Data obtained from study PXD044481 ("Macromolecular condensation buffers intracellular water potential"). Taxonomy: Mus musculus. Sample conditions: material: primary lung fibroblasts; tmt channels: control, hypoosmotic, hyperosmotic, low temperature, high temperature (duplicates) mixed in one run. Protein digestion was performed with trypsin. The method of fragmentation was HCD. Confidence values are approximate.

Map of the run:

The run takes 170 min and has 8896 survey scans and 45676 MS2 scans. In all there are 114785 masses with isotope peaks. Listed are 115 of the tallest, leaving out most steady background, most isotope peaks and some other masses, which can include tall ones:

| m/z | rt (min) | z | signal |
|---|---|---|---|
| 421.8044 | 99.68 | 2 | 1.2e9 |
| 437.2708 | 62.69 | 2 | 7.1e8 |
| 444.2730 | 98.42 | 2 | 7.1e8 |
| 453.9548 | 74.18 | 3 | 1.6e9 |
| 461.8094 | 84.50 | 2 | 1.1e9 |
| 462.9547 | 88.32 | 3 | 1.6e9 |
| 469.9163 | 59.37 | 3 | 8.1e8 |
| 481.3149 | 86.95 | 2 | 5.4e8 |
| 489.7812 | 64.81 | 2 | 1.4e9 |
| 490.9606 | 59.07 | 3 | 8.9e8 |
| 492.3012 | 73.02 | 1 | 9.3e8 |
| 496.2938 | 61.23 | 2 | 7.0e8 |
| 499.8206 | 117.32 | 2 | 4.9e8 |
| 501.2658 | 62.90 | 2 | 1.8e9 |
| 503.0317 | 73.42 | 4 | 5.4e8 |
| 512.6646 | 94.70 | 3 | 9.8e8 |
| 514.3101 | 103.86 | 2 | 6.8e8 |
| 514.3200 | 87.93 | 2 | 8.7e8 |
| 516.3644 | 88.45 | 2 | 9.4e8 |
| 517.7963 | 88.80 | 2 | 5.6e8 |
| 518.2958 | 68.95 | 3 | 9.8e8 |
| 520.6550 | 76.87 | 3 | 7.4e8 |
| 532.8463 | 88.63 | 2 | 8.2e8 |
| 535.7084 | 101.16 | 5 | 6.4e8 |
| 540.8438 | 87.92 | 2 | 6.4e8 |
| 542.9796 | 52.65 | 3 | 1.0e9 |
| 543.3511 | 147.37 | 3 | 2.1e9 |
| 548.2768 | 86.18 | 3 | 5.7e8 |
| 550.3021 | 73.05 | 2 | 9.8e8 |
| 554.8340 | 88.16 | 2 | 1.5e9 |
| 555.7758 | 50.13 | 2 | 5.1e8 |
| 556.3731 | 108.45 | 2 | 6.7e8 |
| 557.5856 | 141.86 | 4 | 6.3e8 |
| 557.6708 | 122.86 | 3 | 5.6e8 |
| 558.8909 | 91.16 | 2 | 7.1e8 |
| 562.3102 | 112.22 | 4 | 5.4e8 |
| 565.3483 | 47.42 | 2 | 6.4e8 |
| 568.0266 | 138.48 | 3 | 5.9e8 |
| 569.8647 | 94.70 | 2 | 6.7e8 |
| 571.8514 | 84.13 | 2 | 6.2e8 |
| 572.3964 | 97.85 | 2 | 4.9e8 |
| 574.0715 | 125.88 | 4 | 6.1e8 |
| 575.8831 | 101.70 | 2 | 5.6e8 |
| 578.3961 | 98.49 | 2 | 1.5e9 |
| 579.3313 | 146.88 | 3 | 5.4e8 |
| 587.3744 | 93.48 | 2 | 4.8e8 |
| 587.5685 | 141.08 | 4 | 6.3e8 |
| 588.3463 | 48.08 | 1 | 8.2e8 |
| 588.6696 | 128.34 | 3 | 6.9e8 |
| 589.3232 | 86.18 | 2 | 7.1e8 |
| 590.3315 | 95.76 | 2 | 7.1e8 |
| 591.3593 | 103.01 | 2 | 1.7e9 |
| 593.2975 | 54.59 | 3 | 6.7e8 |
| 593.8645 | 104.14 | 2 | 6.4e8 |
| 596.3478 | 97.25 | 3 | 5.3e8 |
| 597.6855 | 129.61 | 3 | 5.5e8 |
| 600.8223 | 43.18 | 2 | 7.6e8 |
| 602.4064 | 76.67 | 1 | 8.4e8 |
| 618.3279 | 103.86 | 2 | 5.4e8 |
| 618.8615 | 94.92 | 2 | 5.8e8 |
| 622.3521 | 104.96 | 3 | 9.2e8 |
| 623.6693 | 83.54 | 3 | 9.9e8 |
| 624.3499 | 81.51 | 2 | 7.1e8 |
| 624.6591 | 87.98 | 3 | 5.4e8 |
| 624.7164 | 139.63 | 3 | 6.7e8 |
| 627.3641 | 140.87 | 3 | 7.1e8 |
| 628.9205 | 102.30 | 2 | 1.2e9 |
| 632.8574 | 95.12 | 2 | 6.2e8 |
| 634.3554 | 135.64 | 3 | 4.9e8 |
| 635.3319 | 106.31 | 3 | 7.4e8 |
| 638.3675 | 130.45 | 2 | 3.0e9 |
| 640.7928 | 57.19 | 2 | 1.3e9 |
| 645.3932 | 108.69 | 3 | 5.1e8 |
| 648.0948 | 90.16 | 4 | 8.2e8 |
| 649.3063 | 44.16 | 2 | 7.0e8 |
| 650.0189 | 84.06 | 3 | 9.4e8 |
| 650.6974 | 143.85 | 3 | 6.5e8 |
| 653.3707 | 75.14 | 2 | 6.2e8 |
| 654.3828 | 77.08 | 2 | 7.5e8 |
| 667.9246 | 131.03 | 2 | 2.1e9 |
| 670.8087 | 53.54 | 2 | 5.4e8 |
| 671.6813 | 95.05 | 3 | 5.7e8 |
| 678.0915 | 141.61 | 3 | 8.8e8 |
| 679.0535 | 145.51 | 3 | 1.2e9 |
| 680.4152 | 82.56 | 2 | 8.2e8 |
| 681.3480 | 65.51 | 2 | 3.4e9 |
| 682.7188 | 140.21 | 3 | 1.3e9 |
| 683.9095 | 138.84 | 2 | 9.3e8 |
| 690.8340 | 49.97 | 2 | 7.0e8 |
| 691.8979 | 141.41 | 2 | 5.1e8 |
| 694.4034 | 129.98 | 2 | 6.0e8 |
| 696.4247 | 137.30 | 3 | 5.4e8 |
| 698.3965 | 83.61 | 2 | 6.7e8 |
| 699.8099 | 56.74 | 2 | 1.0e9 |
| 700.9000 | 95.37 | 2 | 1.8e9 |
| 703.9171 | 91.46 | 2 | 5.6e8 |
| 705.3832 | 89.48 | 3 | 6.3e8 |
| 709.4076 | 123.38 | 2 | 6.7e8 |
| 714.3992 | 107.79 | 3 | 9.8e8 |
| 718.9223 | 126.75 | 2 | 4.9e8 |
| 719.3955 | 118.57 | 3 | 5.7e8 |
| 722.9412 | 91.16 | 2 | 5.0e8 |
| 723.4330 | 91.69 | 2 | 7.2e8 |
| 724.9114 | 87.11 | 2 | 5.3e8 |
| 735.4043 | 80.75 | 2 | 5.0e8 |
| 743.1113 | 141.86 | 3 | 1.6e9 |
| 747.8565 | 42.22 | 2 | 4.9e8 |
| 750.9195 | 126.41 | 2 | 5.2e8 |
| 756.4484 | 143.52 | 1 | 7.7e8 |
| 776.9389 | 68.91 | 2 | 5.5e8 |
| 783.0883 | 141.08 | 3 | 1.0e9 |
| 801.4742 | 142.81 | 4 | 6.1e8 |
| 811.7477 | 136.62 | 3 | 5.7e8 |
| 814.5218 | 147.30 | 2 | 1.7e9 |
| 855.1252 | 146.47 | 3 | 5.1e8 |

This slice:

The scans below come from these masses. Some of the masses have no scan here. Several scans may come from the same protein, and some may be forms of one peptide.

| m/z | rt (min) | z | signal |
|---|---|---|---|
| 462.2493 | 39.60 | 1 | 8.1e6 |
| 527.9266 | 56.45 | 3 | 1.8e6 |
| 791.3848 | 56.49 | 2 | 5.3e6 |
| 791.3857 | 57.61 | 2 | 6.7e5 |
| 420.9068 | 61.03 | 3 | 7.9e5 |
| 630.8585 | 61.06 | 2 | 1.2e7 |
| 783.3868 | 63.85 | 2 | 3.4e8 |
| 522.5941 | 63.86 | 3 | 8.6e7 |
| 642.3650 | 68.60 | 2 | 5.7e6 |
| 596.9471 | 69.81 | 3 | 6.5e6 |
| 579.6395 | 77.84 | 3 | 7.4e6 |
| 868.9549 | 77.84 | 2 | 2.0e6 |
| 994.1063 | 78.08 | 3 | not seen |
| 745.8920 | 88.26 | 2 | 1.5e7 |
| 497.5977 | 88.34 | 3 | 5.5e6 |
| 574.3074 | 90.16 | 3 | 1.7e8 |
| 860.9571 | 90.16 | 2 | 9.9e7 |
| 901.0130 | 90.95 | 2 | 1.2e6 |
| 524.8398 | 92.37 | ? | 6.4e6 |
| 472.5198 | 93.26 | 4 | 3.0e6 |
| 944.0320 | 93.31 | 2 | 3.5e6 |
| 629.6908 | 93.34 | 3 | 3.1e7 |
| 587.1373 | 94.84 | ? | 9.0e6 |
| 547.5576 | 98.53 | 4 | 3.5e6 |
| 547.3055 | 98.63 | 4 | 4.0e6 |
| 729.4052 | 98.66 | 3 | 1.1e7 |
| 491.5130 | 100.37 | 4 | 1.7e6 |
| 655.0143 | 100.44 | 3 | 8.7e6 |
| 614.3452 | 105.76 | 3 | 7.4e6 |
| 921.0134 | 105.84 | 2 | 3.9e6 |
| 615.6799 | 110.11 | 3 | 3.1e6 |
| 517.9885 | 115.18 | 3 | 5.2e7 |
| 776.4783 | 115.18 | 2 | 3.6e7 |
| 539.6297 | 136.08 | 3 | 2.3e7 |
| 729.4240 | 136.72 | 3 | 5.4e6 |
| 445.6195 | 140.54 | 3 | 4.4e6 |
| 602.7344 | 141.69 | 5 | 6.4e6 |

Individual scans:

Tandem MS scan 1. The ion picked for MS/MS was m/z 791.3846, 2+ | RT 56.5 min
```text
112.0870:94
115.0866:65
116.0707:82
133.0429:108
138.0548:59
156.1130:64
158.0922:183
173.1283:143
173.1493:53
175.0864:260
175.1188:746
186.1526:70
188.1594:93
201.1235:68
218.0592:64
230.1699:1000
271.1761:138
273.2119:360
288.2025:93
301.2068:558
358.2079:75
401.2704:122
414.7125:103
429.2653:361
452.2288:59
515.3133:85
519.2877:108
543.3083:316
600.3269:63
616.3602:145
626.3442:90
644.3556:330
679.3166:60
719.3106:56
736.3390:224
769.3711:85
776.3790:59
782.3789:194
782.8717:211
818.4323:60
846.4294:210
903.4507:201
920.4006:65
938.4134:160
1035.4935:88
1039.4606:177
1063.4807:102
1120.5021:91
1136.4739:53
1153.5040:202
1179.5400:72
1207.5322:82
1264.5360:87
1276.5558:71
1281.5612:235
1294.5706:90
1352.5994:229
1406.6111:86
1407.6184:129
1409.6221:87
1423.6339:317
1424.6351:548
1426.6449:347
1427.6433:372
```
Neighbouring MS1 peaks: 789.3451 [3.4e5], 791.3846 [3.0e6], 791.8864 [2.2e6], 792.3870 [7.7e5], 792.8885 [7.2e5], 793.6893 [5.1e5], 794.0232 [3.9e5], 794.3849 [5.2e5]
Shortlist:
1) [TMT6plex]-AQNTW[Oxidation]GC[Carbamidomethyl]GSSLR 0.90
From: Prelamin-A/C (Lmna, P48678)
Explained peaks:
cleaved tag 230.17
y1 175.12
b1 301.21
b2 429.27
a1 273.21
b4 644.36
b3 543.31
y11 1281.56
y7 736.34
p-NH3^2+ 782.87
b5 846.43
y10 1153.50
b6 903.45
p-H2O^2+ 782.38
y1-NH3 158.09
y9 1039.46
y8 938.41
a4 616.36
SL-CO internal 173.13
y2-NH3 271.18
a2 401.27
y5 519.29
C(cam) immonium 133.04
b7 1063.48
R-NH3 immonium 112.09
y2 288.20
b8 1120.50
b10 1294.57
b4-H2O 626.34
y11-NH3 1264.54
a3 515.31
b9 1207.53
y3-NH3 358.21
a9 1179.54
b10-H2O 1276.56
SL internal 201.12
y8-H2O 920.40
GC[Carbamidomethyl] internal 218.06
a5 818.43
y6 679.32
y7-NH3 719.31
y10-NH3 1136.47

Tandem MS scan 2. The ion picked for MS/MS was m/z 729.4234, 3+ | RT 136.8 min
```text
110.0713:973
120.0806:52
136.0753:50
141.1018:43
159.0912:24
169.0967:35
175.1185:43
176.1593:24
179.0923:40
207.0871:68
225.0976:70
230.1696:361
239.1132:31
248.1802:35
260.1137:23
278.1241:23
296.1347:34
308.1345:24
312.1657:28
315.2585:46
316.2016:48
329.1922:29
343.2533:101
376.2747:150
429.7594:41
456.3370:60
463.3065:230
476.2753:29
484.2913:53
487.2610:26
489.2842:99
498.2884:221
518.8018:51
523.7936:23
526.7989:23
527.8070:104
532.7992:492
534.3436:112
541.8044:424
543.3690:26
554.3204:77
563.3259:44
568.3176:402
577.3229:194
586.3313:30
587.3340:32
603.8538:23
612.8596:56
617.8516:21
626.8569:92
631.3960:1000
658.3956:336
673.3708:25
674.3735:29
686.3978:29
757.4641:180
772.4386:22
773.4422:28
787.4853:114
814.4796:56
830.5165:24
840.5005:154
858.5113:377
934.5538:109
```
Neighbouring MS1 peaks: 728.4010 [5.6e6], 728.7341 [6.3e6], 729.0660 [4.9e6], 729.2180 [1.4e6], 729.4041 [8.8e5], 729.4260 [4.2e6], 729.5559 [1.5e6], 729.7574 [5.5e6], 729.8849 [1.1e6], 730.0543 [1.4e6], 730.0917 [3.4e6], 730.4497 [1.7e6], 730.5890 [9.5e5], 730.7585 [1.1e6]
Shortlist:
1) [TMT6plex]-ILSDVTHSAVFGVPASK[TMT6plex] 0.99
From: AP2-associated protein kinase 1 (Aak1, Q3UHJ0)
Explained peaks:
y4 631.40
H immonium 110.07
b8-H2O^2+ 532.80
b8^2+ 541.80
b9-H2O^2+ 568.32
b6 858.51
cleaved tag 230.17
b4 658.40
y2 463.31
b7^2+ 498.29
b9^2+ 577.32
b5 757.46
b6-H2O 840.50
y1 376.27
y6 787.49
y3 534.34
y7 934.55
b1 343.25
b7-H2O^2+ 489.28
b10^2+ 626.86
HS internal 225.10
HS-H2O internal 207.09
b2 456.34
F immonium 120.08
y4^2+ 316.20
a1 315.26
PA-CO internal 141.10
PA internal 169.10
HSA internal 296.13
TH internal 239.11
b3 543.37
a6 830.52
HSA-H2O internal 278.12
b10-H2O^2+ 617.85
Another precursor seems to contribute: [TMT6plex]-DQLSVLDNGVDIVVGTPGR, 3+, precursor 728.40. Ions: y1 175.12, y3 329.19, y5 487.26, y6 586.33, b4 673.37, b5 772.44

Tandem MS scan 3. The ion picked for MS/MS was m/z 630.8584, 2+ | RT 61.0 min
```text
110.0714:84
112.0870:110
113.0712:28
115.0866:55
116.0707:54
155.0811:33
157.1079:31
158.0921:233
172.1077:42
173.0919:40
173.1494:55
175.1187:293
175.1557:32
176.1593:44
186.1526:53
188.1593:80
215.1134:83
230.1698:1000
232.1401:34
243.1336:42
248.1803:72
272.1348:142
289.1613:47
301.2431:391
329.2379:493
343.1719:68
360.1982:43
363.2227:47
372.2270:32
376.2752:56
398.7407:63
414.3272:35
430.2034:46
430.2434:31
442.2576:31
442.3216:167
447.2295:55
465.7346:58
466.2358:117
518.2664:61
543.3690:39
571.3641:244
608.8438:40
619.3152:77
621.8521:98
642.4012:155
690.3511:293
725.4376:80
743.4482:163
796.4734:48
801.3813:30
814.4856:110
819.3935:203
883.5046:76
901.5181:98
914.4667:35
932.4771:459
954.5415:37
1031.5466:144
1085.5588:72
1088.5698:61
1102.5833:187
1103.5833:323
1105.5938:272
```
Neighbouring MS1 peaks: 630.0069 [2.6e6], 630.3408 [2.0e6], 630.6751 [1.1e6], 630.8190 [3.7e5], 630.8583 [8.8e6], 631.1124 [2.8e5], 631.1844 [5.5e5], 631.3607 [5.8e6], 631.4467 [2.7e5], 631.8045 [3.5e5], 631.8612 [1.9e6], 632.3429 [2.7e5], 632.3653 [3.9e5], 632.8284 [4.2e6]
Shortlist:
1) [TMT6plex]-VLEATASAGGR 0.99
From: Peroxisomal N(1)-acetyl-spermine/spermidine oxidase (Paox, Q8C0L6)
Explained peaks:
cleaved tag 230.17
b1 329.24
y10 932.48
a1 301.24
y1 175.12
y8 690.35
b3 571.36
y1-NH3 158.09
y9 819.39
b2 442.32
b5 743.45
b4 642.40
y3-NH3 272.13
b6 814.49
R-NH3 immonium 112.09
b7 901.52
p-H2O^2+ 621.85
y2-NH3 215.11
b5-H2O 725.44
y7 619.32
b7-H2O 883.50
y4-NH3 343.17
y6 518.27
y5 447.23
b6-H2O 796.47
y3 289.16
y5-NH3 430.20
y4 360.20
LE internal 243.13
AT internal 173.09
a3 543.37
b8-H2O 954.54
a2 414.33
y10-H2O 914.47
y2 232.14
AT-H2O internal 155.08
y1-H2O 157.11
y9-H2O 801.38

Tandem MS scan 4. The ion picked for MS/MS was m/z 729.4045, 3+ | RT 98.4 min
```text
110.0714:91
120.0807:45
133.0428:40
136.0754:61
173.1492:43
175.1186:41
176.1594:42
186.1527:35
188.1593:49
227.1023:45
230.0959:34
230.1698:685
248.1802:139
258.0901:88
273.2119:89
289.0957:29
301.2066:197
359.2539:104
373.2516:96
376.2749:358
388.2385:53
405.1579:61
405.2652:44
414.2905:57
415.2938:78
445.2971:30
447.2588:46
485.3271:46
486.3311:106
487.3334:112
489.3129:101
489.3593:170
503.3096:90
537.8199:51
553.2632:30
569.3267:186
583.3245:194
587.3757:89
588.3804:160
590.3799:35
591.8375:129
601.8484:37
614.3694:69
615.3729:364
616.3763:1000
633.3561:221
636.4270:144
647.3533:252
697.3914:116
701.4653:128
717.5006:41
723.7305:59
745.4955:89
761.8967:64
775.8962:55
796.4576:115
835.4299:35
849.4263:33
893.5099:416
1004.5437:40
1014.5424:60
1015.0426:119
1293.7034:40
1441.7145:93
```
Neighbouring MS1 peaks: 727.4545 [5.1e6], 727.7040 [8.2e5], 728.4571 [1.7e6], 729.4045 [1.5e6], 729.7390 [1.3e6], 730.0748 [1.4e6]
Shortlist:
1) [TMT6plex]-ASK[TMT6plex]PYC[Carbamidomethyl]QPC[Carbamidomethyl]FLK[TMT6plex] 0.99
From: Transforming growth factor beta-1-induced transcript 1 protein (Tgfb1i1, Q62219)
Explained peaks:
cleaved tag 230.17
y5 893.51
y1 376.27
b7^2+ 647.35
b1 301.21
b6^2+ 583.32
y2 489.36
y3 636.43
y4 796.46
b3^2+ 373.25
y9 1441.71
b5^2+ 503.31
a1 273.21
b3 745.50
Y immonium 136.08
PC[Carbamidomethyl]F internal 405.16
p-NH3^3+ 723.73
b9^2+ 775.90
b2 388.24
y5^2+ 447.26
F immonium 120.08
a3 717.50
C(cam) immonium 133.04
y6-NH3 1004.54
b7 1293.70
b10^2+ 849.43

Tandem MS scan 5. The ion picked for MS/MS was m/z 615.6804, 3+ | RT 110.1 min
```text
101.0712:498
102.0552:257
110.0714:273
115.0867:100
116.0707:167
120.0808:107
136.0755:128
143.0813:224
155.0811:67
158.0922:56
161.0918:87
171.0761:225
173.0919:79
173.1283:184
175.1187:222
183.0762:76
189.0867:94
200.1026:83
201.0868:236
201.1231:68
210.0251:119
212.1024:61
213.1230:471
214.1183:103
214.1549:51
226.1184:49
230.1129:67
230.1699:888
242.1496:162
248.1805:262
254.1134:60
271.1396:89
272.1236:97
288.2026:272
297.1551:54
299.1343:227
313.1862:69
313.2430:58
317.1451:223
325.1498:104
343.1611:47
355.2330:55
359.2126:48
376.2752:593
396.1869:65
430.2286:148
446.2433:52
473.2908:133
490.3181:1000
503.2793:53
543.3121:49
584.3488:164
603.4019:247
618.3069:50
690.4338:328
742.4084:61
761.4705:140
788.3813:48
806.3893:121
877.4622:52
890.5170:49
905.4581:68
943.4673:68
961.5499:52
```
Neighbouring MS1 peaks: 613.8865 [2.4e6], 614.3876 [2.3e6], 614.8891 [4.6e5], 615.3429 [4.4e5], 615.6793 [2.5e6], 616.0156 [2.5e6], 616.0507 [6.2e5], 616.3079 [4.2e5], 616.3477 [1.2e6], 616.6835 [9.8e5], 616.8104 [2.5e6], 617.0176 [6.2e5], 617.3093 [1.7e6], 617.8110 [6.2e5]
Shortlist:
1) STQLLQAAAAEASLNK[TMT6plex] 0.99
From: AP2-associated protein kinase 1 (Aak1, Q3UHJ0)
Explained peaks:
y2 490.32
cleaved tag 230.17
y1 376.28
Q immonium 101.07
y4 690.43
E immonium 102.06
y3 603.40
b3-H2O 299.13
b2-H2O 171.08
b3 317.15
b4 430.23
y5 761.47
y2-NH3 473.29
AAA internal 214.12
AAE internal 272.12
b2 189.09
QAA internal 271.14
a2 161.09
LQA internal 313.19
b7 742.41
AAE-H2O internal 254.11
QLL internal 355.23
y7 961.55
b5 543.31
y6 890.52
AAAE internal 343.16

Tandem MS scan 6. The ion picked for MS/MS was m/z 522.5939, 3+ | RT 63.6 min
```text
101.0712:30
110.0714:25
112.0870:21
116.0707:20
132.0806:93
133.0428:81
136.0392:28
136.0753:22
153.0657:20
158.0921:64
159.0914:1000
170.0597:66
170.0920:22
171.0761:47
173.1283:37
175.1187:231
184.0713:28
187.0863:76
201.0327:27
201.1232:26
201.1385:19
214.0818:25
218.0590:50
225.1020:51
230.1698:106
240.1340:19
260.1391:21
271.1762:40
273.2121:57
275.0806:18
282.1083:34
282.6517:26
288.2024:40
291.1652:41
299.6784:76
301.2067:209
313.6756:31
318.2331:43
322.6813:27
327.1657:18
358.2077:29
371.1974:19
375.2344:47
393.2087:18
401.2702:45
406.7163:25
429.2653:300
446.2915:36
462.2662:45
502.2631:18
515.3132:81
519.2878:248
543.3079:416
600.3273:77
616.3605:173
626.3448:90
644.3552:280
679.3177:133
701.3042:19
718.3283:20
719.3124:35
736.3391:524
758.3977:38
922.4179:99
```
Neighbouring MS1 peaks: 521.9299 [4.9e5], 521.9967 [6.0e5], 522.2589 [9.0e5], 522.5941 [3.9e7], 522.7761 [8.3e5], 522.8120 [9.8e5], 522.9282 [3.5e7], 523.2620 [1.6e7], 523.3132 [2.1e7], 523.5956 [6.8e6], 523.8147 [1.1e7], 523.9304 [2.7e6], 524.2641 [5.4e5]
Relative to scan 1, this peptide measures about 15.99 Da lighter. The peaks in common include that scan's b2, b3, b4, y1, y2, y5, y6 and y7. Shifted by that mass: that scan's y8 to 922.42.
Shortlist:
1) [TMT6plex]-AQNTWGC[Carbamidomethyl]GSSLR 0.99
From: Prelamin-A/C (Lmna, P48678)
Explained peaks:
W immonium 159.09
y7 736.34
b3 543.31
b2 429.27
b4 644.36
y5 519.29
y1 175.12
b1 301.21
a4 616.36
y6 679.32
cleaved tag 230.17
y8 922.42
b4-H2O 626.34
a3 515.31
C(cam) immonium 133.04
y1-NH3 158.09
a1 273.21
GC[Carbamidomethyl] internal 218.06
y3 375.23
a2 401.27
y4 462.27
y2-NH3 271.18
y2 288.20
SL-CO internal 173.13
y7-NH3 719.31
Q immonium 101.07
y3-NH3 358.21
SL internal 201.12
R-NH3 immonium 112.09
y7-H2O 718.33
y5-NH3 502.26
GC[Carbamidomethyl]G internal 275.08

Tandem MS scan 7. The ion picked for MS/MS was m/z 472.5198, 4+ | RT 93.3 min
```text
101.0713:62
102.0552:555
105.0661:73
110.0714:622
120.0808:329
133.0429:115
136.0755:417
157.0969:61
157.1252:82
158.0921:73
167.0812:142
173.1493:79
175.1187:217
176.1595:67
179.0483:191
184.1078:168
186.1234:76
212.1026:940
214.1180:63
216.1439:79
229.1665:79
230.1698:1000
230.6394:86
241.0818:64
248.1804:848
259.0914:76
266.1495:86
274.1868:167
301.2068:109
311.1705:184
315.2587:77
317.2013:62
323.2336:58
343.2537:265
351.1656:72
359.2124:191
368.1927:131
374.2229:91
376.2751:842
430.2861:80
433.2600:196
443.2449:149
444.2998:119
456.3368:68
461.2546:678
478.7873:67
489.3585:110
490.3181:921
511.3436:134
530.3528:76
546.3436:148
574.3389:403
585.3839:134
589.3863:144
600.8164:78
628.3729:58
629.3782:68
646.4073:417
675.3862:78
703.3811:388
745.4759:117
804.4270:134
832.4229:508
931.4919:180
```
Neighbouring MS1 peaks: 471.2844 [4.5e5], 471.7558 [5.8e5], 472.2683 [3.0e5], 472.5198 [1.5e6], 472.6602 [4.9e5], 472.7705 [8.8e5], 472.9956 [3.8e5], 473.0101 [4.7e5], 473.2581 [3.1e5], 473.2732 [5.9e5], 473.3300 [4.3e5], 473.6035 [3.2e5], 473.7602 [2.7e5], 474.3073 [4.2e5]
Shortlist:
1) [TMT6plex]-SGSLEEVPNVGVNK[TMT6plex] 0.99
From: Biliverdin reductase A (Blvra, Q9CY64)
Explained peaks:
cleaved tag 230.17
y2 490.32
y1 376.28
b3 461.25
E immonium 102.06
b6 832.42
y4 646.41
b4 574.34
b5 703.38
a3 433.26
VPN internal 311.17
b7 931.49
b3-H2O 443.24
a4 546.34
y3 589.39
a6 804.43
PNVG internal 368.19
y5 745.48
b2 374.22
a5 675.39
y4-NH3 629.38
y7^2+ 478.79
b1 317.20

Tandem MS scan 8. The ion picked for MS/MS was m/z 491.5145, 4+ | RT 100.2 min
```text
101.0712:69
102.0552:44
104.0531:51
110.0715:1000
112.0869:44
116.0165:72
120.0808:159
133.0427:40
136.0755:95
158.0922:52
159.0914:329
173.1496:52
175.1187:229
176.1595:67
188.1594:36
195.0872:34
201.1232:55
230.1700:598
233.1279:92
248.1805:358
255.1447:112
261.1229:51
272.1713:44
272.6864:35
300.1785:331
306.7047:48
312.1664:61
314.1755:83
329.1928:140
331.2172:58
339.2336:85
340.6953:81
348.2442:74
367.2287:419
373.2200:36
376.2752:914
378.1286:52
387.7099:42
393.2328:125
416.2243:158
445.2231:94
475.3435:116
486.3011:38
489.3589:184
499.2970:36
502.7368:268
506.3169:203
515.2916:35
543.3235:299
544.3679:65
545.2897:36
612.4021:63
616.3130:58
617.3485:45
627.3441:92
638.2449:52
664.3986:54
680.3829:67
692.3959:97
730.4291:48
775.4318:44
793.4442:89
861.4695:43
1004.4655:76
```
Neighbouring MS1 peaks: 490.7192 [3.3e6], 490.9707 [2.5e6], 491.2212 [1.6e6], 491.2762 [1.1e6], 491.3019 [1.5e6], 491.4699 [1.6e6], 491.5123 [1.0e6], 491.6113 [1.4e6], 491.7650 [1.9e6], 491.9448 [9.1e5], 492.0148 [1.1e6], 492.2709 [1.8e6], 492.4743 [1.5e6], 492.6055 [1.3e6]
Shortlist:
1) [TMT6plex]-HPYFDDLDNQIK[TMT6plex] 0.99
From: Cyclin-dependent kinase 1 (Cdk1, P11440)
Explained peaks:
H immonium 110.07
y1 376.28
cleaved tag 230.17
b1 367.23
b6^2+ 502.74
y2 489.36
F immonium 120.08
Y immonium 136.08
b5^2+ 445.22
b3 627.34
PY-CO internal 233.13
a1 339.23
b3^2+ 314.18
b6 1004.47
Q immonium 101.07
PYFDD internal 638.24
FDD internal 378.13
PY internal 261.12
b4^2+ 387.71

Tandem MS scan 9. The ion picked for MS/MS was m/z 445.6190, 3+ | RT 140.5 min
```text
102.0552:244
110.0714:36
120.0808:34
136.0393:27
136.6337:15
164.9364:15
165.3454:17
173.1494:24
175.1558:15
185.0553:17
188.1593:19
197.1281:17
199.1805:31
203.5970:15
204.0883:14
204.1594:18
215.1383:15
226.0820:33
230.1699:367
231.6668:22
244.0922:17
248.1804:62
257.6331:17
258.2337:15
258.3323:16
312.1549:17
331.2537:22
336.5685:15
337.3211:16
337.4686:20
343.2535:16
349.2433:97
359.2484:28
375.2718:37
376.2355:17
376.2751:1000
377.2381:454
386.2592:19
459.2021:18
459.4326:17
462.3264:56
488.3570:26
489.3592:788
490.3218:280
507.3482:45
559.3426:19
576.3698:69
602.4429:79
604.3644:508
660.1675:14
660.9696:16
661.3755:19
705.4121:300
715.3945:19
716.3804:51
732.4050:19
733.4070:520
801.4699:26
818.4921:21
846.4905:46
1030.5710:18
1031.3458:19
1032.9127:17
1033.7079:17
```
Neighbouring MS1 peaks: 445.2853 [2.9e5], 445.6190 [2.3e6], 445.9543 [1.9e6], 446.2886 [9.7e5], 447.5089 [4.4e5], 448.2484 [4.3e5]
Shortlist:
1) [TMT6plex]-FLNELIK[TMT6plex] 0.80
2) [TMT6plex]-FLNELLK[TMT6plex] 0.20
From: ADP-ribosylation factor-binding protein GGA1 (Gga1, Q8R0H9) (or a close relative)
Explained peaks, assuming the first:
y1 376.28
y2 489.36
b4 733.41
b3 604.36
b1 377.24
cleaved tag 230.17
a4 705.41
b2 490.32
E immonium 102.06
a1 349.24
y3 602.44
a3 576.37
a2 462.33
b4-NH3 716.38
b5 846.49
F immonium 120.08
NE-H2O internal 226.08
y1-NH3 359.25
a5 818.49
b4-H2O 715.39
NE internal 244.09

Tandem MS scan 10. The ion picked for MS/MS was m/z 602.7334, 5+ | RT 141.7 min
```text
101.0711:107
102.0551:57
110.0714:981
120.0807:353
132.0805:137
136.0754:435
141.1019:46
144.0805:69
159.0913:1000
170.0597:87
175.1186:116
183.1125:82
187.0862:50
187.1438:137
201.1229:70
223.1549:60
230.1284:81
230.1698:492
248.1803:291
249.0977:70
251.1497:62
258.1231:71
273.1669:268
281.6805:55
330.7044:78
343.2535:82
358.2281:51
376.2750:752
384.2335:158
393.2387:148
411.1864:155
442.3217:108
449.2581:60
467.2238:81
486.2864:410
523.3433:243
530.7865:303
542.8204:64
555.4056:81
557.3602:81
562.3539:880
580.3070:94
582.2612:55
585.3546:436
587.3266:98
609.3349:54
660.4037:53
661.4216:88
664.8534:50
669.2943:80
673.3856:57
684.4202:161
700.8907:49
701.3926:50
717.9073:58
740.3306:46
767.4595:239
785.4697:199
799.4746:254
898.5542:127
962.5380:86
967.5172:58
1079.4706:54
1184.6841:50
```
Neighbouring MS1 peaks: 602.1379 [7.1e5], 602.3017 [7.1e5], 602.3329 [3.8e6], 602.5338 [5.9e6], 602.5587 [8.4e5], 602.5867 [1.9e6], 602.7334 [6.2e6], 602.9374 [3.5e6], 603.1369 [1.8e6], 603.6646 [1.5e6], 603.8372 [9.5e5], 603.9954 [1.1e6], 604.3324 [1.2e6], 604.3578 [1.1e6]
Shortlist:
1) [TMT6plex]-AGQVVTIWASGAGATHSPPTDLVWK[TMT6plex] with an M+2 precursor 0.90
From: Prelamin-A/C (Lmna, P48678)
Explained peaks:
W immonium 159.09
H immonium 110.07
y2 562.35
y1 376.28
cleaved tag 230.17
b4 585.35
b3 486.29
y2-NH3^2+ 273.17
b6-H2O 767.46
b6 785.47
b5 684.42
PPTD internal 411.19
b7 898.55
Q immonium 101.07
y3 661.42
VT-H2O internal 183.11
WA-CO internal 230.13
a4 557.36
WA internal 258.12
VT internal 201.12
y2^2+ 281.68
b2 358.23
y8 1184.68

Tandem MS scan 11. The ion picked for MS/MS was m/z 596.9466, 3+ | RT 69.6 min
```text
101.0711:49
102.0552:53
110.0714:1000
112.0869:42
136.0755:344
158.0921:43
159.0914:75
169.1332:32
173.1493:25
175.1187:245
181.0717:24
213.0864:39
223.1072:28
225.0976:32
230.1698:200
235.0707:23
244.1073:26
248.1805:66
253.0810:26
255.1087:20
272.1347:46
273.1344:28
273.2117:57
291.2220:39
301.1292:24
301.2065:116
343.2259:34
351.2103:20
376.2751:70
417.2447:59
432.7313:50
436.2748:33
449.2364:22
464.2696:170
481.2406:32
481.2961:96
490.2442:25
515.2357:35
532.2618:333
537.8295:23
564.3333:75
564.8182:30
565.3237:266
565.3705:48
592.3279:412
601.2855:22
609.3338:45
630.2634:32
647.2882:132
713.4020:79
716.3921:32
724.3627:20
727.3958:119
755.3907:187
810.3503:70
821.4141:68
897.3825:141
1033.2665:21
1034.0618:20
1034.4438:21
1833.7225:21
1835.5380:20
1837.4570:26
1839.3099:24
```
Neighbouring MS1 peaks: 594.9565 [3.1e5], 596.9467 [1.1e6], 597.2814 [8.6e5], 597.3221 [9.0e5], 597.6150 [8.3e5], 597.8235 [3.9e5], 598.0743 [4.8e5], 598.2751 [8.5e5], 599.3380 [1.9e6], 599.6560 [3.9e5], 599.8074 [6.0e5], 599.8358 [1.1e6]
Shortlist:
1) [TMT6plex]-AYQYHSYN[Deamidated]GWNR 0.99
From: DnaJ homolog subfamily C member 10 (Dnajc10, Q9DC23)
Explained peaks:
H immonium 110.07
b3 592.33
Y immonium 136.08
y4 532.26
y1 175.12
cleaved tag 230.17
b4 755.39
b2 464.27
y7 897.38
y5 647.29
a4 727.40
b1 301.21
a3 564.33
W immonium 159.09
y6 810.35
a1 273.21
Q immonium 101.07
y2-NH3 272.13
y1-NH3 158.09
R-NH3 immonium 112.09
y4-NH3 515.24
a2 436.27
HS internal 225.10
y5-NH3 630.26
b6-H2O^2+ 481.24
YH-CO internal 273.13
GW internal 244.11
b6^2+ 490.24
YH internal 301.13
y8 1034.44

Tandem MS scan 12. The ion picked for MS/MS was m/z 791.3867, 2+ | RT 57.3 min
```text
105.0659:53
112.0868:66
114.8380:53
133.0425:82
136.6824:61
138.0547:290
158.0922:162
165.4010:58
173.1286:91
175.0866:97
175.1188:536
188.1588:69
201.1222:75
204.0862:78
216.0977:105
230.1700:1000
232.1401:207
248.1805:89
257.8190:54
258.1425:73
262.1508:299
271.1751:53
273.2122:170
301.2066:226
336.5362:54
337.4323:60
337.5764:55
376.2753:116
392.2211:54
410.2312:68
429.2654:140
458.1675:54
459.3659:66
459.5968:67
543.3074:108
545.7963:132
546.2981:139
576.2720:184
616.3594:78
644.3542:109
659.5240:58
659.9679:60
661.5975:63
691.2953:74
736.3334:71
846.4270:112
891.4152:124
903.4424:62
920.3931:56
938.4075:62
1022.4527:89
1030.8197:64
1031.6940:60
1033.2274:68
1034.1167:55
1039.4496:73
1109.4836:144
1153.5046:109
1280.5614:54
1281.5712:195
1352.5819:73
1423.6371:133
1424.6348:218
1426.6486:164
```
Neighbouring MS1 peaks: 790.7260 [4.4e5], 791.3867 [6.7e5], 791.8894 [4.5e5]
The same precursor as scan 1. Recurring here: that scan's b5, b6, y1, y7, y8, y9, y10 and y11.
Shortlist:
1) [TMT6plex]-AQNTW[Oxidation]GC[Carbamidomethyl]GSSLR 0.90
From: Prelamin-A/C (Lmna, P48678)
Explained peaks:
cleaved tag 230.17
y1 175.12
b1 301.21
y11 1281.57
a1 273.21
y1-NH3 158.09
b2 429.27
b5 846.43
y10 1153.50
b4 644.35
b3 543.31
C(cam) immonium 133.04
a4 616.36
y9 1039.45
y7 736.33
R-NH3 immonium 112.09
y8 938.41
b6 903.44
y8-H2O 920.39
y2-NH3 271.18

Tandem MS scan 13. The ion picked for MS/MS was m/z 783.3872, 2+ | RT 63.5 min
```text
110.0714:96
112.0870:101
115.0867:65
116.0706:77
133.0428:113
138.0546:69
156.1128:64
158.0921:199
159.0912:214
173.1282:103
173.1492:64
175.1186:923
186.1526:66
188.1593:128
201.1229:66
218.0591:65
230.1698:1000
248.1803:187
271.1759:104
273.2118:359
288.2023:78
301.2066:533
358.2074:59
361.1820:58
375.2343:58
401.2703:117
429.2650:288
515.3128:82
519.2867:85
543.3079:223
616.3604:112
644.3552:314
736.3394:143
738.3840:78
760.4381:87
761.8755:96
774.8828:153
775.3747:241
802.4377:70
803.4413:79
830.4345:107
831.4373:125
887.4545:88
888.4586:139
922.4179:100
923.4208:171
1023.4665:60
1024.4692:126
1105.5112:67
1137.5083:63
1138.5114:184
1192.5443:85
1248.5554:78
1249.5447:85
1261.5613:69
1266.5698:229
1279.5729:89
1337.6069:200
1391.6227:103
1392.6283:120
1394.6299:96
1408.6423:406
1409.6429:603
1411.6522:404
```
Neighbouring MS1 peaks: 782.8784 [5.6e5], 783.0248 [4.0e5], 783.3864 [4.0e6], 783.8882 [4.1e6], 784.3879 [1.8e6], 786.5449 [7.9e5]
Same neutral mass as scan 6, in a different charge state and at about the same time. Recurring here: scan 6's b3, b4, y1, y2, y3, y5, y7 and y8.
Shortlist:
1) [TMT6plex]-AQNTWGC[Carbamidomethyl]GSSLR 0.99
From: Prelamin-A/C (Lmna, P48678)
Explained peaks:
cleaved tag 230.17
y1 175.12
b1 301.21
a1 273.21
b4 644.36
b2 429.27
b3 543.31
W immonium 159.09
y1-NH3 158.09
y7 736.34
a2 401.27
C(cam) immonium 133.04
a4 616.36
b5 830.43
y2-NH3 271.18
SL-CO internal 173.13
R-NH3 immonium 112.09
y8 922.42
b6 887.45
y5 519.29
a3 515.31
y2 288.20
a5 802.44
SL internal 201.12
GC[Carbamidomethyl] internal 218.06
y10 1137.51
y9 1023.47
y3-NH3 358.21
y3 375.23

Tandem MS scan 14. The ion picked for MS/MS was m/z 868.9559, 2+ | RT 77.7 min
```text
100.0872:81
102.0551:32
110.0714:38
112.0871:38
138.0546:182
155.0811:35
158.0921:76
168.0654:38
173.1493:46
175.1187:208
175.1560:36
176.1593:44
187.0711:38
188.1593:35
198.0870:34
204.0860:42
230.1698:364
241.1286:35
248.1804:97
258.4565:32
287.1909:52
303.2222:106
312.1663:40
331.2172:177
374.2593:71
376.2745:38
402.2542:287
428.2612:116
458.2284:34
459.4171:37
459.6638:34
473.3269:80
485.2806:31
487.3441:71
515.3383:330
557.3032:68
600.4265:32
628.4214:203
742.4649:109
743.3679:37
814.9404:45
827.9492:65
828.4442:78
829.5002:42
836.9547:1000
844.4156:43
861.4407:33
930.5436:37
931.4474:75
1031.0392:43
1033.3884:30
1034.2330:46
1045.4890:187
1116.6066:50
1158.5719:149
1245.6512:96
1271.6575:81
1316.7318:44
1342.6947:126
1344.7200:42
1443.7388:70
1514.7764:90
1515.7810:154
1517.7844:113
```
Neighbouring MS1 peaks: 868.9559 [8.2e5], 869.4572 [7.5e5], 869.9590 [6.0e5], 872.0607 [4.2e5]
Shortlist:
1) [TMT6plex]-TALINSTGEEVAM[Oxidation]R 0.99
From: Prelamin-A/C (Lmna, P48678)
Explained peaks:
p-CH4SO^2+ 836.95
cleaved tag 230.17
b3 515.34
b2 402.25
y1 175.12
b4 628.42
y10-CH4SO 1045.49
b1 331.22
y11-CH4SO 1158.57
y13-CH4SO 1342.69
y4-CH4SO 428.26
b5 742.46
a1 303.22
b10 1245.65
y12-CH4SO 1271.66
y1-NH3 158.09
y9-CH4SO 931.45
a3 487.34
a2 374.26
y5-CH4SO 557.30
b9 1116.61
a11 1316.73
y8-CH4SO 844.42
b11 1344.72
b6 829.50
R-NH3 immonium 112.09
y7-CH4SO 743.37
b7 930.54
a4 600.43
E immonium 102.06

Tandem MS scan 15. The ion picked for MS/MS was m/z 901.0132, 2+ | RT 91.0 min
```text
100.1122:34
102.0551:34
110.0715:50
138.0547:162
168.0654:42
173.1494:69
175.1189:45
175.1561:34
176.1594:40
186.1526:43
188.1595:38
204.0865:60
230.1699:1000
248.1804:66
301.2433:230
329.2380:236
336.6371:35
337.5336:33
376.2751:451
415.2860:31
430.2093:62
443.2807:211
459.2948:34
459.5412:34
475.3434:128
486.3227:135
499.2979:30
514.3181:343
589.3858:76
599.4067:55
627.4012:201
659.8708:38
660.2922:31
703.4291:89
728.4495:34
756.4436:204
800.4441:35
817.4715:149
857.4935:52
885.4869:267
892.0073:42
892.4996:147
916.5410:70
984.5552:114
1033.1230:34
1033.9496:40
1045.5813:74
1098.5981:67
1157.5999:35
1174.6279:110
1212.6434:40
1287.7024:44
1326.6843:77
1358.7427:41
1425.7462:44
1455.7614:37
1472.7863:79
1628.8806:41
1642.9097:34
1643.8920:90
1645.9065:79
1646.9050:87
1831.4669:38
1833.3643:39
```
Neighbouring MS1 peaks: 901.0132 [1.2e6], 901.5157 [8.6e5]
Shortlist:
1) [TMT6plex]-VNAIEEVNNNVK[TMT6plex] 0.99
From: ADP-ribosylation factor-binding protein GGA1 (Gga1, Q8R0H9)
Explained peaks:
cleaved tag 230.17
y1 376.28
b3 514.32
b6 885.49
b1 329.24
a1 301.24
b2 443.28
b5 756.44
b4 627.40
y5 817.47
p-NH3^2+ 892.50
a3 486.32
y2 475.34
b7 984.56
y8 1174.63
y4 703.43
y11 1472.79
b10 1326.68
y3 589.39
y7 1045.58
y6 916.54
b8 1098.60
a4 599.41
a6 857.49
y9 1287.70
b11 1425.75
p-H2O^2+ 892.01
y10 1358.74
b9 1212.64
y11-NH3 1455.76
y5-NH3 800.44
y8-NH3 1157.60
a5 728.45
E immonium 102.06
a2 415.29

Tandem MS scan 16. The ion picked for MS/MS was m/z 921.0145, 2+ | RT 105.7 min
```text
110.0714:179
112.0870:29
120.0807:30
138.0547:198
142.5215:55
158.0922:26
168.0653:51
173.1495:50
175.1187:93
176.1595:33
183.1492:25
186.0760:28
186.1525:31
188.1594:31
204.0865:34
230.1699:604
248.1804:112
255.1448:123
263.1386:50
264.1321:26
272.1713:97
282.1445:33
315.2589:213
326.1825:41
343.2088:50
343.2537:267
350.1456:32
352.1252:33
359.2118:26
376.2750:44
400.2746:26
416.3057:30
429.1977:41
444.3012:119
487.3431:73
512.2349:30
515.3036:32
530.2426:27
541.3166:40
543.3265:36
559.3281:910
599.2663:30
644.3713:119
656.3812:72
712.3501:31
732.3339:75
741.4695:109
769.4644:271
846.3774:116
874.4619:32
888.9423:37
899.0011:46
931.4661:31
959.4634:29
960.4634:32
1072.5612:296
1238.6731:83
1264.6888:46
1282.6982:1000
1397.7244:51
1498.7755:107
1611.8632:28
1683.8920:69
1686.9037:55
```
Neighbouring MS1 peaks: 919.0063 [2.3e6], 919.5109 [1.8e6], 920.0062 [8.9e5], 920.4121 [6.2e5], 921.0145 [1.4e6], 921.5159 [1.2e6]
Shortlist:
1) [TMT6plex]-LTDPIPTTETSIAPR 0.99
From: AP2-associated protein kinase 1 (Aak1, Q3UHJ0)
Explained peaks:
y12 1282.70
b3 559.33
cleaved tag 230.17
y10 1072.56
b5 769.46
b1 343.25
a1 315.26
y2-NH3 255.14
b2 444.30
y6 644.37
a5 741.47
y14 1498.78
y2 272.17
y1 175.12
b4 656.38
y13 1397.72
y3 343.21
y12-H2O 1264.69
PTTE internal 429.20
y3-NH3 326.18
b3-H2O 541.32
y5 543.33
y8 874.46
a2 416.31
R-NH3 immonium 112.09
PTTET internal 530.24
y1-NH3 158.09

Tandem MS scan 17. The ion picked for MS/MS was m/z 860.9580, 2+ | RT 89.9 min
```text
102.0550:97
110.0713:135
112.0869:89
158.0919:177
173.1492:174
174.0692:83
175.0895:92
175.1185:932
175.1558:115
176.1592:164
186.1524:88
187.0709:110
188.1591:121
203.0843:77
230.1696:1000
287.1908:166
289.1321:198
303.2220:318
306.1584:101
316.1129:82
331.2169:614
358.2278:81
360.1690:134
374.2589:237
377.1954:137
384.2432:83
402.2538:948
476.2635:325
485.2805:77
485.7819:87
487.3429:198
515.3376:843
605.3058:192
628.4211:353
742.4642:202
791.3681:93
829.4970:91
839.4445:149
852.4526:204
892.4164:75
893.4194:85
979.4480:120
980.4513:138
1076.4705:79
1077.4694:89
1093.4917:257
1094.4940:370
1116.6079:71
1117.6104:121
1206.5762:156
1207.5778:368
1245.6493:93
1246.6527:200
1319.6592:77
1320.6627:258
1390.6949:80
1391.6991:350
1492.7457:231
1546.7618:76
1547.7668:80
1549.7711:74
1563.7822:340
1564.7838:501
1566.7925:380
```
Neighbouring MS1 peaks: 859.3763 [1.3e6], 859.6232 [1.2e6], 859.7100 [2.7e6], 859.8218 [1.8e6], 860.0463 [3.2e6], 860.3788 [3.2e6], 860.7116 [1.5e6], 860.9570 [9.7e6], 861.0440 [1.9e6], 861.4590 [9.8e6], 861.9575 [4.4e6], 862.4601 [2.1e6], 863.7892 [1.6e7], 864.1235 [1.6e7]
Compared with scan 14, the neutral mass is about 16.00 Da lighter. Shared peaks include that scan's b2, b3, b4, b5, b6, b9, b10 and y1.
Shortlist:
1) [TMT6plex]-TALINSTGEEVAMR 0.99
From: Prelamin-A/C (Lmna, P48678)
Explained peaks:
cleaved tag 230.17
b2 402.25
y1 175.12
b3 515.34
b1 331.22
b4 628.42
y4 476.26
a1 303.22
y10 1093.49
a2 374.26
b5 742.46
y2-NH3 289.13
a3 487.34
y5 605.31
y1-NH3 158.09
y11 1206.58
y9 isotope 980.45
y3 377.20
y3-NH3 360.17
y9 979.45
GE internal 187.07
y2 306.16
E immonium 102.06
b10 1245.65
y7 791.37
AM-CO internal 175.09
b6 829.50
y10-NH3 isotope 1077.47
R-NH3 immonium 112.09
y8 isotope 893.42
b2-H2O 384.24
GEE internal 316.11
y13 1390.69
y10-NH3 1076.47
y12 1319.66
AM internal 203.08
y8 892.42
b9 1116.61

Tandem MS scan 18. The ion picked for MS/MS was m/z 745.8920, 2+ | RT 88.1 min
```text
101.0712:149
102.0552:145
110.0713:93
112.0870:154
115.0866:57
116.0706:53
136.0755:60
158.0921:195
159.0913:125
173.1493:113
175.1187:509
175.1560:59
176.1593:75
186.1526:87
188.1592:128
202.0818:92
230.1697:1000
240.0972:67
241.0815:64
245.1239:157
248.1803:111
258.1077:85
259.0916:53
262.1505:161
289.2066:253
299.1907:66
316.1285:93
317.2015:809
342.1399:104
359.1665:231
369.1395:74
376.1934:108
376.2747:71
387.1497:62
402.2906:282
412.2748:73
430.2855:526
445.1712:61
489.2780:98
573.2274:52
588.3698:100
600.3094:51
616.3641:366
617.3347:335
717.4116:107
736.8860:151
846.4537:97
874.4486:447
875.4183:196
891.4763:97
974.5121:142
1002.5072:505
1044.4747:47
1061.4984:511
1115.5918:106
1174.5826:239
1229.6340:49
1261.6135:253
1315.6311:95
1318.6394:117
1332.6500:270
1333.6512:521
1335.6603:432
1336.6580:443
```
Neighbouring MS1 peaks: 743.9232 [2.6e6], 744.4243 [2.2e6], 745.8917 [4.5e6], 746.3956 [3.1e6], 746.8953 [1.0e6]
Shortlist:
1) [TMT6plex]-SIWEEQINSR 0.99
From: DnaJ homolog subfamily C member 10 (Dnajc10, Q9DC23)
Explained peaks:
cleaved tag 230.17
b1 317.20
b2 430.29
y8 1061.50
y1 175.12
b6 1002.51
b5 874.45
b3 616.36
y5 617.33
a2 402.29
a1 289.21
y9 1174.58
y3-NH3 359.17
y7 875.42
y1-NH3 158.09
y2 262.15
y2-NH3 245.12
R-NH3 immonium 112.09
p-H2O^2+ 736.89
Q immonium 101.07
E immonium 102.06
a6 974.51
W immonium 159.09
y3 376.19
b7 1115.59
a3 588.37
y4 489.28
a5 846.45
WE internal 316.13
NS internal 202.08
EQ internal 258.11
EEQ-H2O internal 369.14
b2-H2O 412.27
EQ-H2O internal 240.10
EE-H2O internal 241.08
EEQ internal 387.15
WEE internal 445.17
EE internal 259.09
WEEQ internal 573.23
y5-NH3 600.31
b8 1229.63
y8-NH3 1044.47

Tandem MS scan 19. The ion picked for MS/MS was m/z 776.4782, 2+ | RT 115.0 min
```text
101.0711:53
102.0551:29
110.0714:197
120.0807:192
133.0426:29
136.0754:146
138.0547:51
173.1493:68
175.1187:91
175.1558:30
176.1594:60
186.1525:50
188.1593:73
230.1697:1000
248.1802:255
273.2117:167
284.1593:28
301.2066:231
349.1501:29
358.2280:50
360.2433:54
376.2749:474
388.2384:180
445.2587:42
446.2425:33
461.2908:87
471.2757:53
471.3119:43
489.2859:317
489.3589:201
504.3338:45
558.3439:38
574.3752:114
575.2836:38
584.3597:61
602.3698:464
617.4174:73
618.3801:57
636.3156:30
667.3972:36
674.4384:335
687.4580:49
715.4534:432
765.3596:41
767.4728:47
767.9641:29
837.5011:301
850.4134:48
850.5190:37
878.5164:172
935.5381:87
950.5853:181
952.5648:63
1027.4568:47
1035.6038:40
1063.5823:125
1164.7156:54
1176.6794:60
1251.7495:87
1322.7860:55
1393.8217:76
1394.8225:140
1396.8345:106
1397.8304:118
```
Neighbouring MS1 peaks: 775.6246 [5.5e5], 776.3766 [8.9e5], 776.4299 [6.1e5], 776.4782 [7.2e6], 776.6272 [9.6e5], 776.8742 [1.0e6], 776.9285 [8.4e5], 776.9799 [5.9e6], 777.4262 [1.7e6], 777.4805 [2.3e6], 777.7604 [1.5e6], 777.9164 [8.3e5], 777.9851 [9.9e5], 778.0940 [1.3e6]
Shortlist:
1) [TMT6plex]-ASTLLYGQLK[TMT6plex] 0.99
From: DnaJ homolog subfamily C member 10 (Dnajc10, Q9DC23)
Explained peaks:
cleaved tag 230.17
y1 376.27
b4 602.37
b5 715.45
y4 674.44
b3 489.29
y5 837.50
b1 301.21
y2 489.36
y6 950.59
b2 388.24
b6 878.52
a1 273.21
Y immonium 136.08
a4 574.38
a3 461.29
y9 1251.75
b7 935.54
y3 617.42
b4-H2O 584.36
b9 1176.68
y8 1164.72
a2 360.24
Q immonium 101.07
b3-H2O 471.28
a5 687.46
p-H2O^2+ 767.47
a6 850.52
p-NH3^2+ 767.96
YGQ internal 349.15

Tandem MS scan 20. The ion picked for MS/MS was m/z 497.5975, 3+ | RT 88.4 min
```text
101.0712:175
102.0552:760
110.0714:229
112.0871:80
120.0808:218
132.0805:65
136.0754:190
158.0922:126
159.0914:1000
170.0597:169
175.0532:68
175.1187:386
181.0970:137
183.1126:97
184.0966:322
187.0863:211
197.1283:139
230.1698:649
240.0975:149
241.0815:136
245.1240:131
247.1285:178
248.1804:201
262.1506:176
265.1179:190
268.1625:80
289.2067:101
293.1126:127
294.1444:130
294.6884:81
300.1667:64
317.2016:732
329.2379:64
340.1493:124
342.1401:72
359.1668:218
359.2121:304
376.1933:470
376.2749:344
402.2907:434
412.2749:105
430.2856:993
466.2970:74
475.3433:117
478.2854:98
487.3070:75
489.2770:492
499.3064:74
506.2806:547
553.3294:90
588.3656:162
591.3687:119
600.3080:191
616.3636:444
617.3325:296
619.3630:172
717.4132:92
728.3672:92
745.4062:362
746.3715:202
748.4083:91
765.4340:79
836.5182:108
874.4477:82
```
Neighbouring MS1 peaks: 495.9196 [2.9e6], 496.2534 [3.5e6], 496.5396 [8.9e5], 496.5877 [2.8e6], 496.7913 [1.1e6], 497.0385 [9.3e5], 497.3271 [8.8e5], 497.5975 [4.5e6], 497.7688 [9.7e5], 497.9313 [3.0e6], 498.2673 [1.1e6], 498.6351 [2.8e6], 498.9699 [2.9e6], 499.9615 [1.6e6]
Same neutral mass as scan 18, at another charge and at about the same time. Recurring here: scan 18's b2, b3, b5, y1, y2, y3, y4 and y5.
Shortlist:
1) [TMT6plex]-SIWEEQINSR 0.99
From: DnaJ homolog subfamily C member 10 (Dnajc10, Q9DC23)
Explained peaks:
W immonium 159.09
b2 430.29
E immonium 102.06
b1 317.20
cleaved tag 230.17
y4 489.28
y3 376.19
b3 616.36
a2 402.29
y1 175.12
b4 745.41
y5 617.33
y3-NH3 359.17
y6 746.37
y5-NH3 600.31
y2 262.15
Q immonium 101.07
a3 588.37
y2-NH3 245.12
y1-NH3 158.09
b2-H2O 412.27
a1 289.21
a4 717.41
y6-H2O 728.37
b5 874.45
R-NH3 immonium 112.09
y5-H2O^2+ 300.17

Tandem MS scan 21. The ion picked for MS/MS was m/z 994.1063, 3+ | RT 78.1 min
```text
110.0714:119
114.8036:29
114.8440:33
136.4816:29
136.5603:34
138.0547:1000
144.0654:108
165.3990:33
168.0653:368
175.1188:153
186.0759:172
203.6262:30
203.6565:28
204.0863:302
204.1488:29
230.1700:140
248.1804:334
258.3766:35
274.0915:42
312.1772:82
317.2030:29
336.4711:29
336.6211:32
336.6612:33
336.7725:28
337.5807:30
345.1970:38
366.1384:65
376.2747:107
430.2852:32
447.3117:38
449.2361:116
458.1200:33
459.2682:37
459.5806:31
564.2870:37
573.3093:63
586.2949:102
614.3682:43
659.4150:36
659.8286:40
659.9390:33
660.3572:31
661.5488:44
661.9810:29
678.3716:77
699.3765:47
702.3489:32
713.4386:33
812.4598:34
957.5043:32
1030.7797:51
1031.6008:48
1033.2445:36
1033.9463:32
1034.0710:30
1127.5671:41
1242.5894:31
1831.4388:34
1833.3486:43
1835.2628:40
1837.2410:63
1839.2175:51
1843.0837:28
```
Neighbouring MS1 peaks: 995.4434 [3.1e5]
Shortlist:
1) [TMT6plex]-SLTM[Oxidation]VEDNEDDDEDGEELLHHHR 0.99
From: Prelamin-A/C (Lmna, P48678)
Explained peaks:
y1 175.12
cleaved tag 230.17
H immonium 110.07
y3 449.24
y4 586.29
y2 312.18
b4 678.37
y5 699.38
b4-CH4SO 614.37
y9 1127.57
y9^2+ 564.29
y6 812.46
b5-CH4SO 713.44
b2 430.29
b7-CH4SO 957.50
b4-H2O 660.36
y10 1242.59
b1 317.20

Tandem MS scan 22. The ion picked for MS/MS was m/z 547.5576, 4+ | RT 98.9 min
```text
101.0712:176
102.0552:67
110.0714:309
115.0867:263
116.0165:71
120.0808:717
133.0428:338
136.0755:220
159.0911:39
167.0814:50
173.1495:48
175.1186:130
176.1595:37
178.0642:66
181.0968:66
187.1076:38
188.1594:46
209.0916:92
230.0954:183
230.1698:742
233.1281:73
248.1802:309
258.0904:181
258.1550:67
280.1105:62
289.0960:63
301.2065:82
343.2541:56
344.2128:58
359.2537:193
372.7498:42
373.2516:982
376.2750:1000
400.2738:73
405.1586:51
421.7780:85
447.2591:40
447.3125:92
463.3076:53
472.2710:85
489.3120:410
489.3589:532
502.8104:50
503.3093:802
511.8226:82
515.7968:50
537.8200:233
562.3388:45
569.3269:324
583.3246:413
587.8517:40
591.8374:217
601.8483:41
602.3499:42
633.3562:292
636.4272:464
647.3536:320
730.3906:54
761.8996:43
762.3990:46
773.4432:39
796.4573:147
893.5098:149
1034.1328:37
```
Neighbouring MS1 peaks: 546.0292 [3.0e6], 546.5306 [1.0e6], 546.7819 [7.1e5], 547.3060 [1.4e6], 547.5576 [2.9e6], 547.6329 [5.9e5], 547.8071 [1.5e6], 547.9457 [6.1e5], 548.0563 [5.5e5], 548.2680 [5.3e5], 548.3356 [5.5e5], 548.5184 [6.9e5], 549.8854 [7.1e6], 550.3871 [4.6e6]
Shortlist:
1) [TMT6plex]-ASK[TMT6plex]PYC[Carbamidomethyl]QPC[Carbamidomethyl]FLK[TMT6plex] with an M+1 precursor 0.99
From: Transforming growth factor beta-1-induced transcript 1 protein (Tgfb1i1, Q62219)
Explained peaks:
y1 376.28
b3^2+ 373.25
b5^2+ 503.31
cleaved tag 230.17
F immonium 120.08
y2 489.36
y3 636.43
b6^2+ 583.32
C(cam) immonium 133.04
b7^2+ 647.35
Y immonium 136.08
PC[Carbamidomethyl]-CO internal 230.10
PC[Carbamidomethyl] internal 258.09
Q immonium 101.07
y5 893.51
y4 796.46
b4^2+ 421.78
b1 301.21
C[Carbamidomethyl]Q internal 289.10
PC[Carbamidomethyl]F internal 405.16
y5^2+ 447.26

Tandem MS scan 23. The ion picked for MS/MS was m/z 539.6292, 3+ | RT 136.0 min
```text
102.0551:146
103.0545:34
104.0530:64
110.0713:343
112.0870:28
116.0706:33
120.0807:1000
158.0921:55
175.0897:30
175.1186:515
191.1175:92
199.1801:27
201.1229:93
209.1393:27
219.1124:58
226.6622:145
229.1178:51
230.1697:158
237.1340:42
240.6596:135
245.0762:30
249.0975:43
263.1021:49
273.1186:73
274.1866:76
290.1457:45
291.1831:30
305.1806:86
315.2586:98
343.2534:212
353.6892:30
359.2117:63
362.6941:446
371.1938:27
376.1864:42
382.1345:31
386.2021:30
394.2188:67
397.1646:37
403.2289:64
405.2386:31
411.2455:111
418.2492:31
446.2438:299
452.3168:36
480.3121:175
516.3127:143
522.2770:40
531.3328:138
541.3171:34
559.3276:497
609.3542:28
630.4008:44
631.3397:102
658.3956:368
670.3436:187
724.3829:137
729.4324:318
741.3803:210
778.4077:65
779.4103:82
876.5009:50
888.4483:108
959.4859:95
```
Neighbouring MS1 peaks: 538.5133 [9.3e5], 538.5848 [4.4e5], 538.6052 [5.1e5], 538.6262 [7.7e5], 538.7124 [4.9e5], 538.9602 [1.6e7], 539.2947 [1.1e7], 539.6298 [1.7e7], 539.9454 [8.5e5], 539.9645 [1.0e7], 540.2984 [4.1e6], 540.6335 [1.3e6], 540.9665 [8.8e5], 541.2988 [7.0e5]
Shortlist:
1) [TMT6plex]-ESLVAFAMQHVR 0.99
From: DnaJ homolog subfamily C member 10 (Dnajc10, Q9DC23)
Explained peaks:
F immonium 120.08
y1 175.12
b3 559.33
b4 658.40
H immonium 110.07
b5 729.43
b2 446.24
y6 741.38
y5 670.34
cleaved tag 230.17
E immonium 102.06
a3 531.33
y3 411.25
y7 888.45
y8 959.49
SL internal 201.12
AF-CO internal 191.12
y2 274.19
y3-NH3 394.22
M immonium 104.05
b1 359.21
AF internal 219.11
y1-NH3 158.09
b6 876.50
a4 630.40
HV internal 237.13
y4-NH3 522.28
MQH internal 397.16
b3-H2O 541.32
a2 418.25
R-NH3 immonium 112.09
HV-CO internal 209.14
y6^2+ 371.19
Another precursor seems to contribute: [TMT6plex]-IHEDIFDIIDR, 3+, precursor 538.96. Ions: y2 290.15, y3 403.23, b2 480.31, y4 516.31, b3 609.35, y5 631.34, b4 724.38, y6 778.41

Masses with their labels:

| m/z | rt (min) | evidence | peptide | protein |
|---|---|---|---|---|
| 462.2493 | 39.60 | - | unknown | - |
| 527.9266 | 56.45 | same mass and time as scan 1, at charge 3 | [TMT6plex]-AQNTW[Oxidation]GC[Carbamidomethyl]GSSLR | Lmna |
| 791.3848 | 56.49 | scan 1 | [TMT6plex]-AQNTW[Oxidation]GC[Carbamidomethyl]GSSLR | Lmna |
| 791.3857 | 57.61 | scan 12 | [TMT6plex]-AQNTW[Oxidation]GC[Carbamidomethyl]GSSLR | Lmna |
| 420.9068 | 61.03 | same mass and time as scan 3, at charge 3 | [TMT6plex]-VLEATASAGGR | Paox |
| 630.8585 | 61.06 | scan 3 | [TMT6plex]-VLEATASAGGR | Paox |
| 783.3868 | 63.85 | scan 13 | [TMT6plex]-AQNTWGC[Carbamidomethyl]GSSLR | Lmna |
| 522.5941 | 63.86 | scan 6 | [TMT6plex]-AQNTWGC[Carbamidomethyl]GSSLR | Lmna |
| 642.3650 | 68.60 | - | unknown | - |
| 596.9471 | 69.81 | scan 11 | [TMT6plex]-AYQYHSYN[Deamidated]GWNR | Dnajc10 |
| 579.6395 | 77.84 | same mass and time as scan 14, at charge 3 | [TMT6plex]-TALINSTGEEVAM[Oxidation]R | Lmna |
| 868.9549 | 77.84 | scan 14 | [TMT6plex]-TALINSTGEEVAM[Oxidation]R | Lmna |
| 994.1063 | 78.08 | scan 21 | [TMT6plex]-SLTM[Oxidation]VEDNEDDDEDGEELLHHHR | Lmna |
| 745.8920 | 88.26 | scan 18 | [TMT6plex]-SIWEEQINSR | Dnajc10 |
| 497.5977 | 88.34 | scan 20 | [TMT6plex]-SIWEEQINSR | Dnajc10 |
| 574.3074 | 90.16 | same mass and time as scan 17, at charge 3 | [TMT6plex]-TALINSTGEEVAMR | Lmna |
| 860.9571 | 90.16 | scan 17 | [TMT6plex]-TALINSTGEEVAMR | Lmna |
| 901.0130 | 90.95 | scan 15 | [TMT6plex]-VNAIEEVNNNVK[TMT6plex] | Gga1 |
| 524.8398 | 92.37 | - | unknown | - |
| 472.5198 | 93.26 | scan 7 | [TMT6plex]-SGSLEEVPNVGVNK[TMT6plex] | Blvra |
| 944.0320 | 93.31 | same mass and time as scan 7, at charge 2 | [TMT6plex]-SGSLEEVPNVGVNK[TMT6plex] | Blvra |
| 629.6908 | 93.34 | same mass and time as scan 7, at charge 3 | [TMT6plex]-SGSLEEVPNVGVNK[TMT6plex] | Blvra |
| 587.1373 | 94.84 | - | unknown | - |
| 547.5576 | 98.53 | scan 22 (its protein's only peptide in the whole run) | [TMT6plex]-ASK[TMT6plex]PYC[Carbamidomethyl]QPC[Carbamidomethyl]FLK[TMT6plex] with an M+1 precursor | Tgfb1i1 (rests on one peptide) |
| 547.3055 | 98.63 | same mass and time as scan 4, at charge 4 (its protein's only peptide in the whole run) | [TMT6plex]-ASK[TMT6plex]PYC[Carbamidomethyl]QPC[Carbamidomethyl]FLK[TMT6plex] | Tgfb1i1 (rests on one peptide) |
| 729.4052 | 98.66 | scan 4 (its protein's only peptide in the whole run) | [TMT6plex]-ASK[TMT6plex]PYC[Carbamidomethyl]QPC[Carbamidomethyl]FLK[TMT6plex] | Tgfb1i1 (rests on one peptide) |
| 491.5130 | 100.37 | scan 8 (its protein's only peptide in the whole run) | [TMT6plex]-HPYFDDLDNQIK[TMT6plex] | Cdk1 (rests on one peptide) |
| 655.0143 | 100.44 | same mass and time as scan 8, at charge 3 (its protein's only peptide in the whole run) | [TMT6plex]-HPYFDDLDNQIK[TMT6plex] | Cdk1 (rests on one peptide) |
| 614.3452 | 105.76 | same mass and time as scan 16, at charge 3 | [TMT6plex]-LTDPIPTTETSIAPR | Aak1 |
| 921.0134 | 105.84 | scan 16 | [TMT6plex]-LTDPIPTTETSIAPR | Aak1 |
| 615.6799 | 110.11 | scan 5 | STQLLQAAAAEASLNK[TMT6plex] | Aak1 |
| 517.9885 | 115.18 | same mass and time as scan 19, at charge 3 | [TMT6plex]-ASTLLYGQLK[TMT6plex] | Dnajc10 |
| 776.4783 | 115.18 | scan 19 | [TMT6plex]-ASTLLYGQLK[TMT6plex] | Dnajc10 |
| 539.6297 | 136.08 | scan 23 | [TMT6plex]-ESLVAFAMQHVR | Dnajc10 |
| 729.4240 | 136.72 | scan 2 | [TMT6plex]-ILSDVTHSAVFGVPASK[TMT6plex] | Aak1 |
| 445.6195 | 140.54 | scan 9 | [TMT6plex]-FLNELIK[TMT6plex] (I or L uncertain) | Gga1 (or a close relative) |
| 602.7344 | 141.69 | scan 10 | [TMT6plex]-AGQVVTIWASGAGATHSPPTDLVWK[TMT6plex] with an M+2 precursor | Lmna |

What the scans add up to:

- Scans 1, 6, 10, 12, 13, 14, 17 and 21: 4 peptides of Prelamin-A/C (Lmna, P48678). These scans cover residues 491-541 and 546-568 of its 665 residues.
- Scans 2, 5 and 16: 3 peptides of AP2-associated protein kinase 1 (Aak1, Q3UHJ0). These scans cover residues 353-367 and 633-665 of its 959 residues.
- Scans 9 and 15: 2 peptides of ADP-ribosylation factor-binding protein GGA1 (Gga1, Q8R0H9). These scans cover residues 90-96 and 215-226 of its 635 residues. 1 of the peptides could also come from a close relative.
- Scans 11, 18, 19, 20 and 23: 4 peptides of DnaJ homolog subfamily C member 10 (Dnajc10, Q9DC23). These scans cover residues 223-234, 493-502, 644-655 and 757-766 of its 793 residues.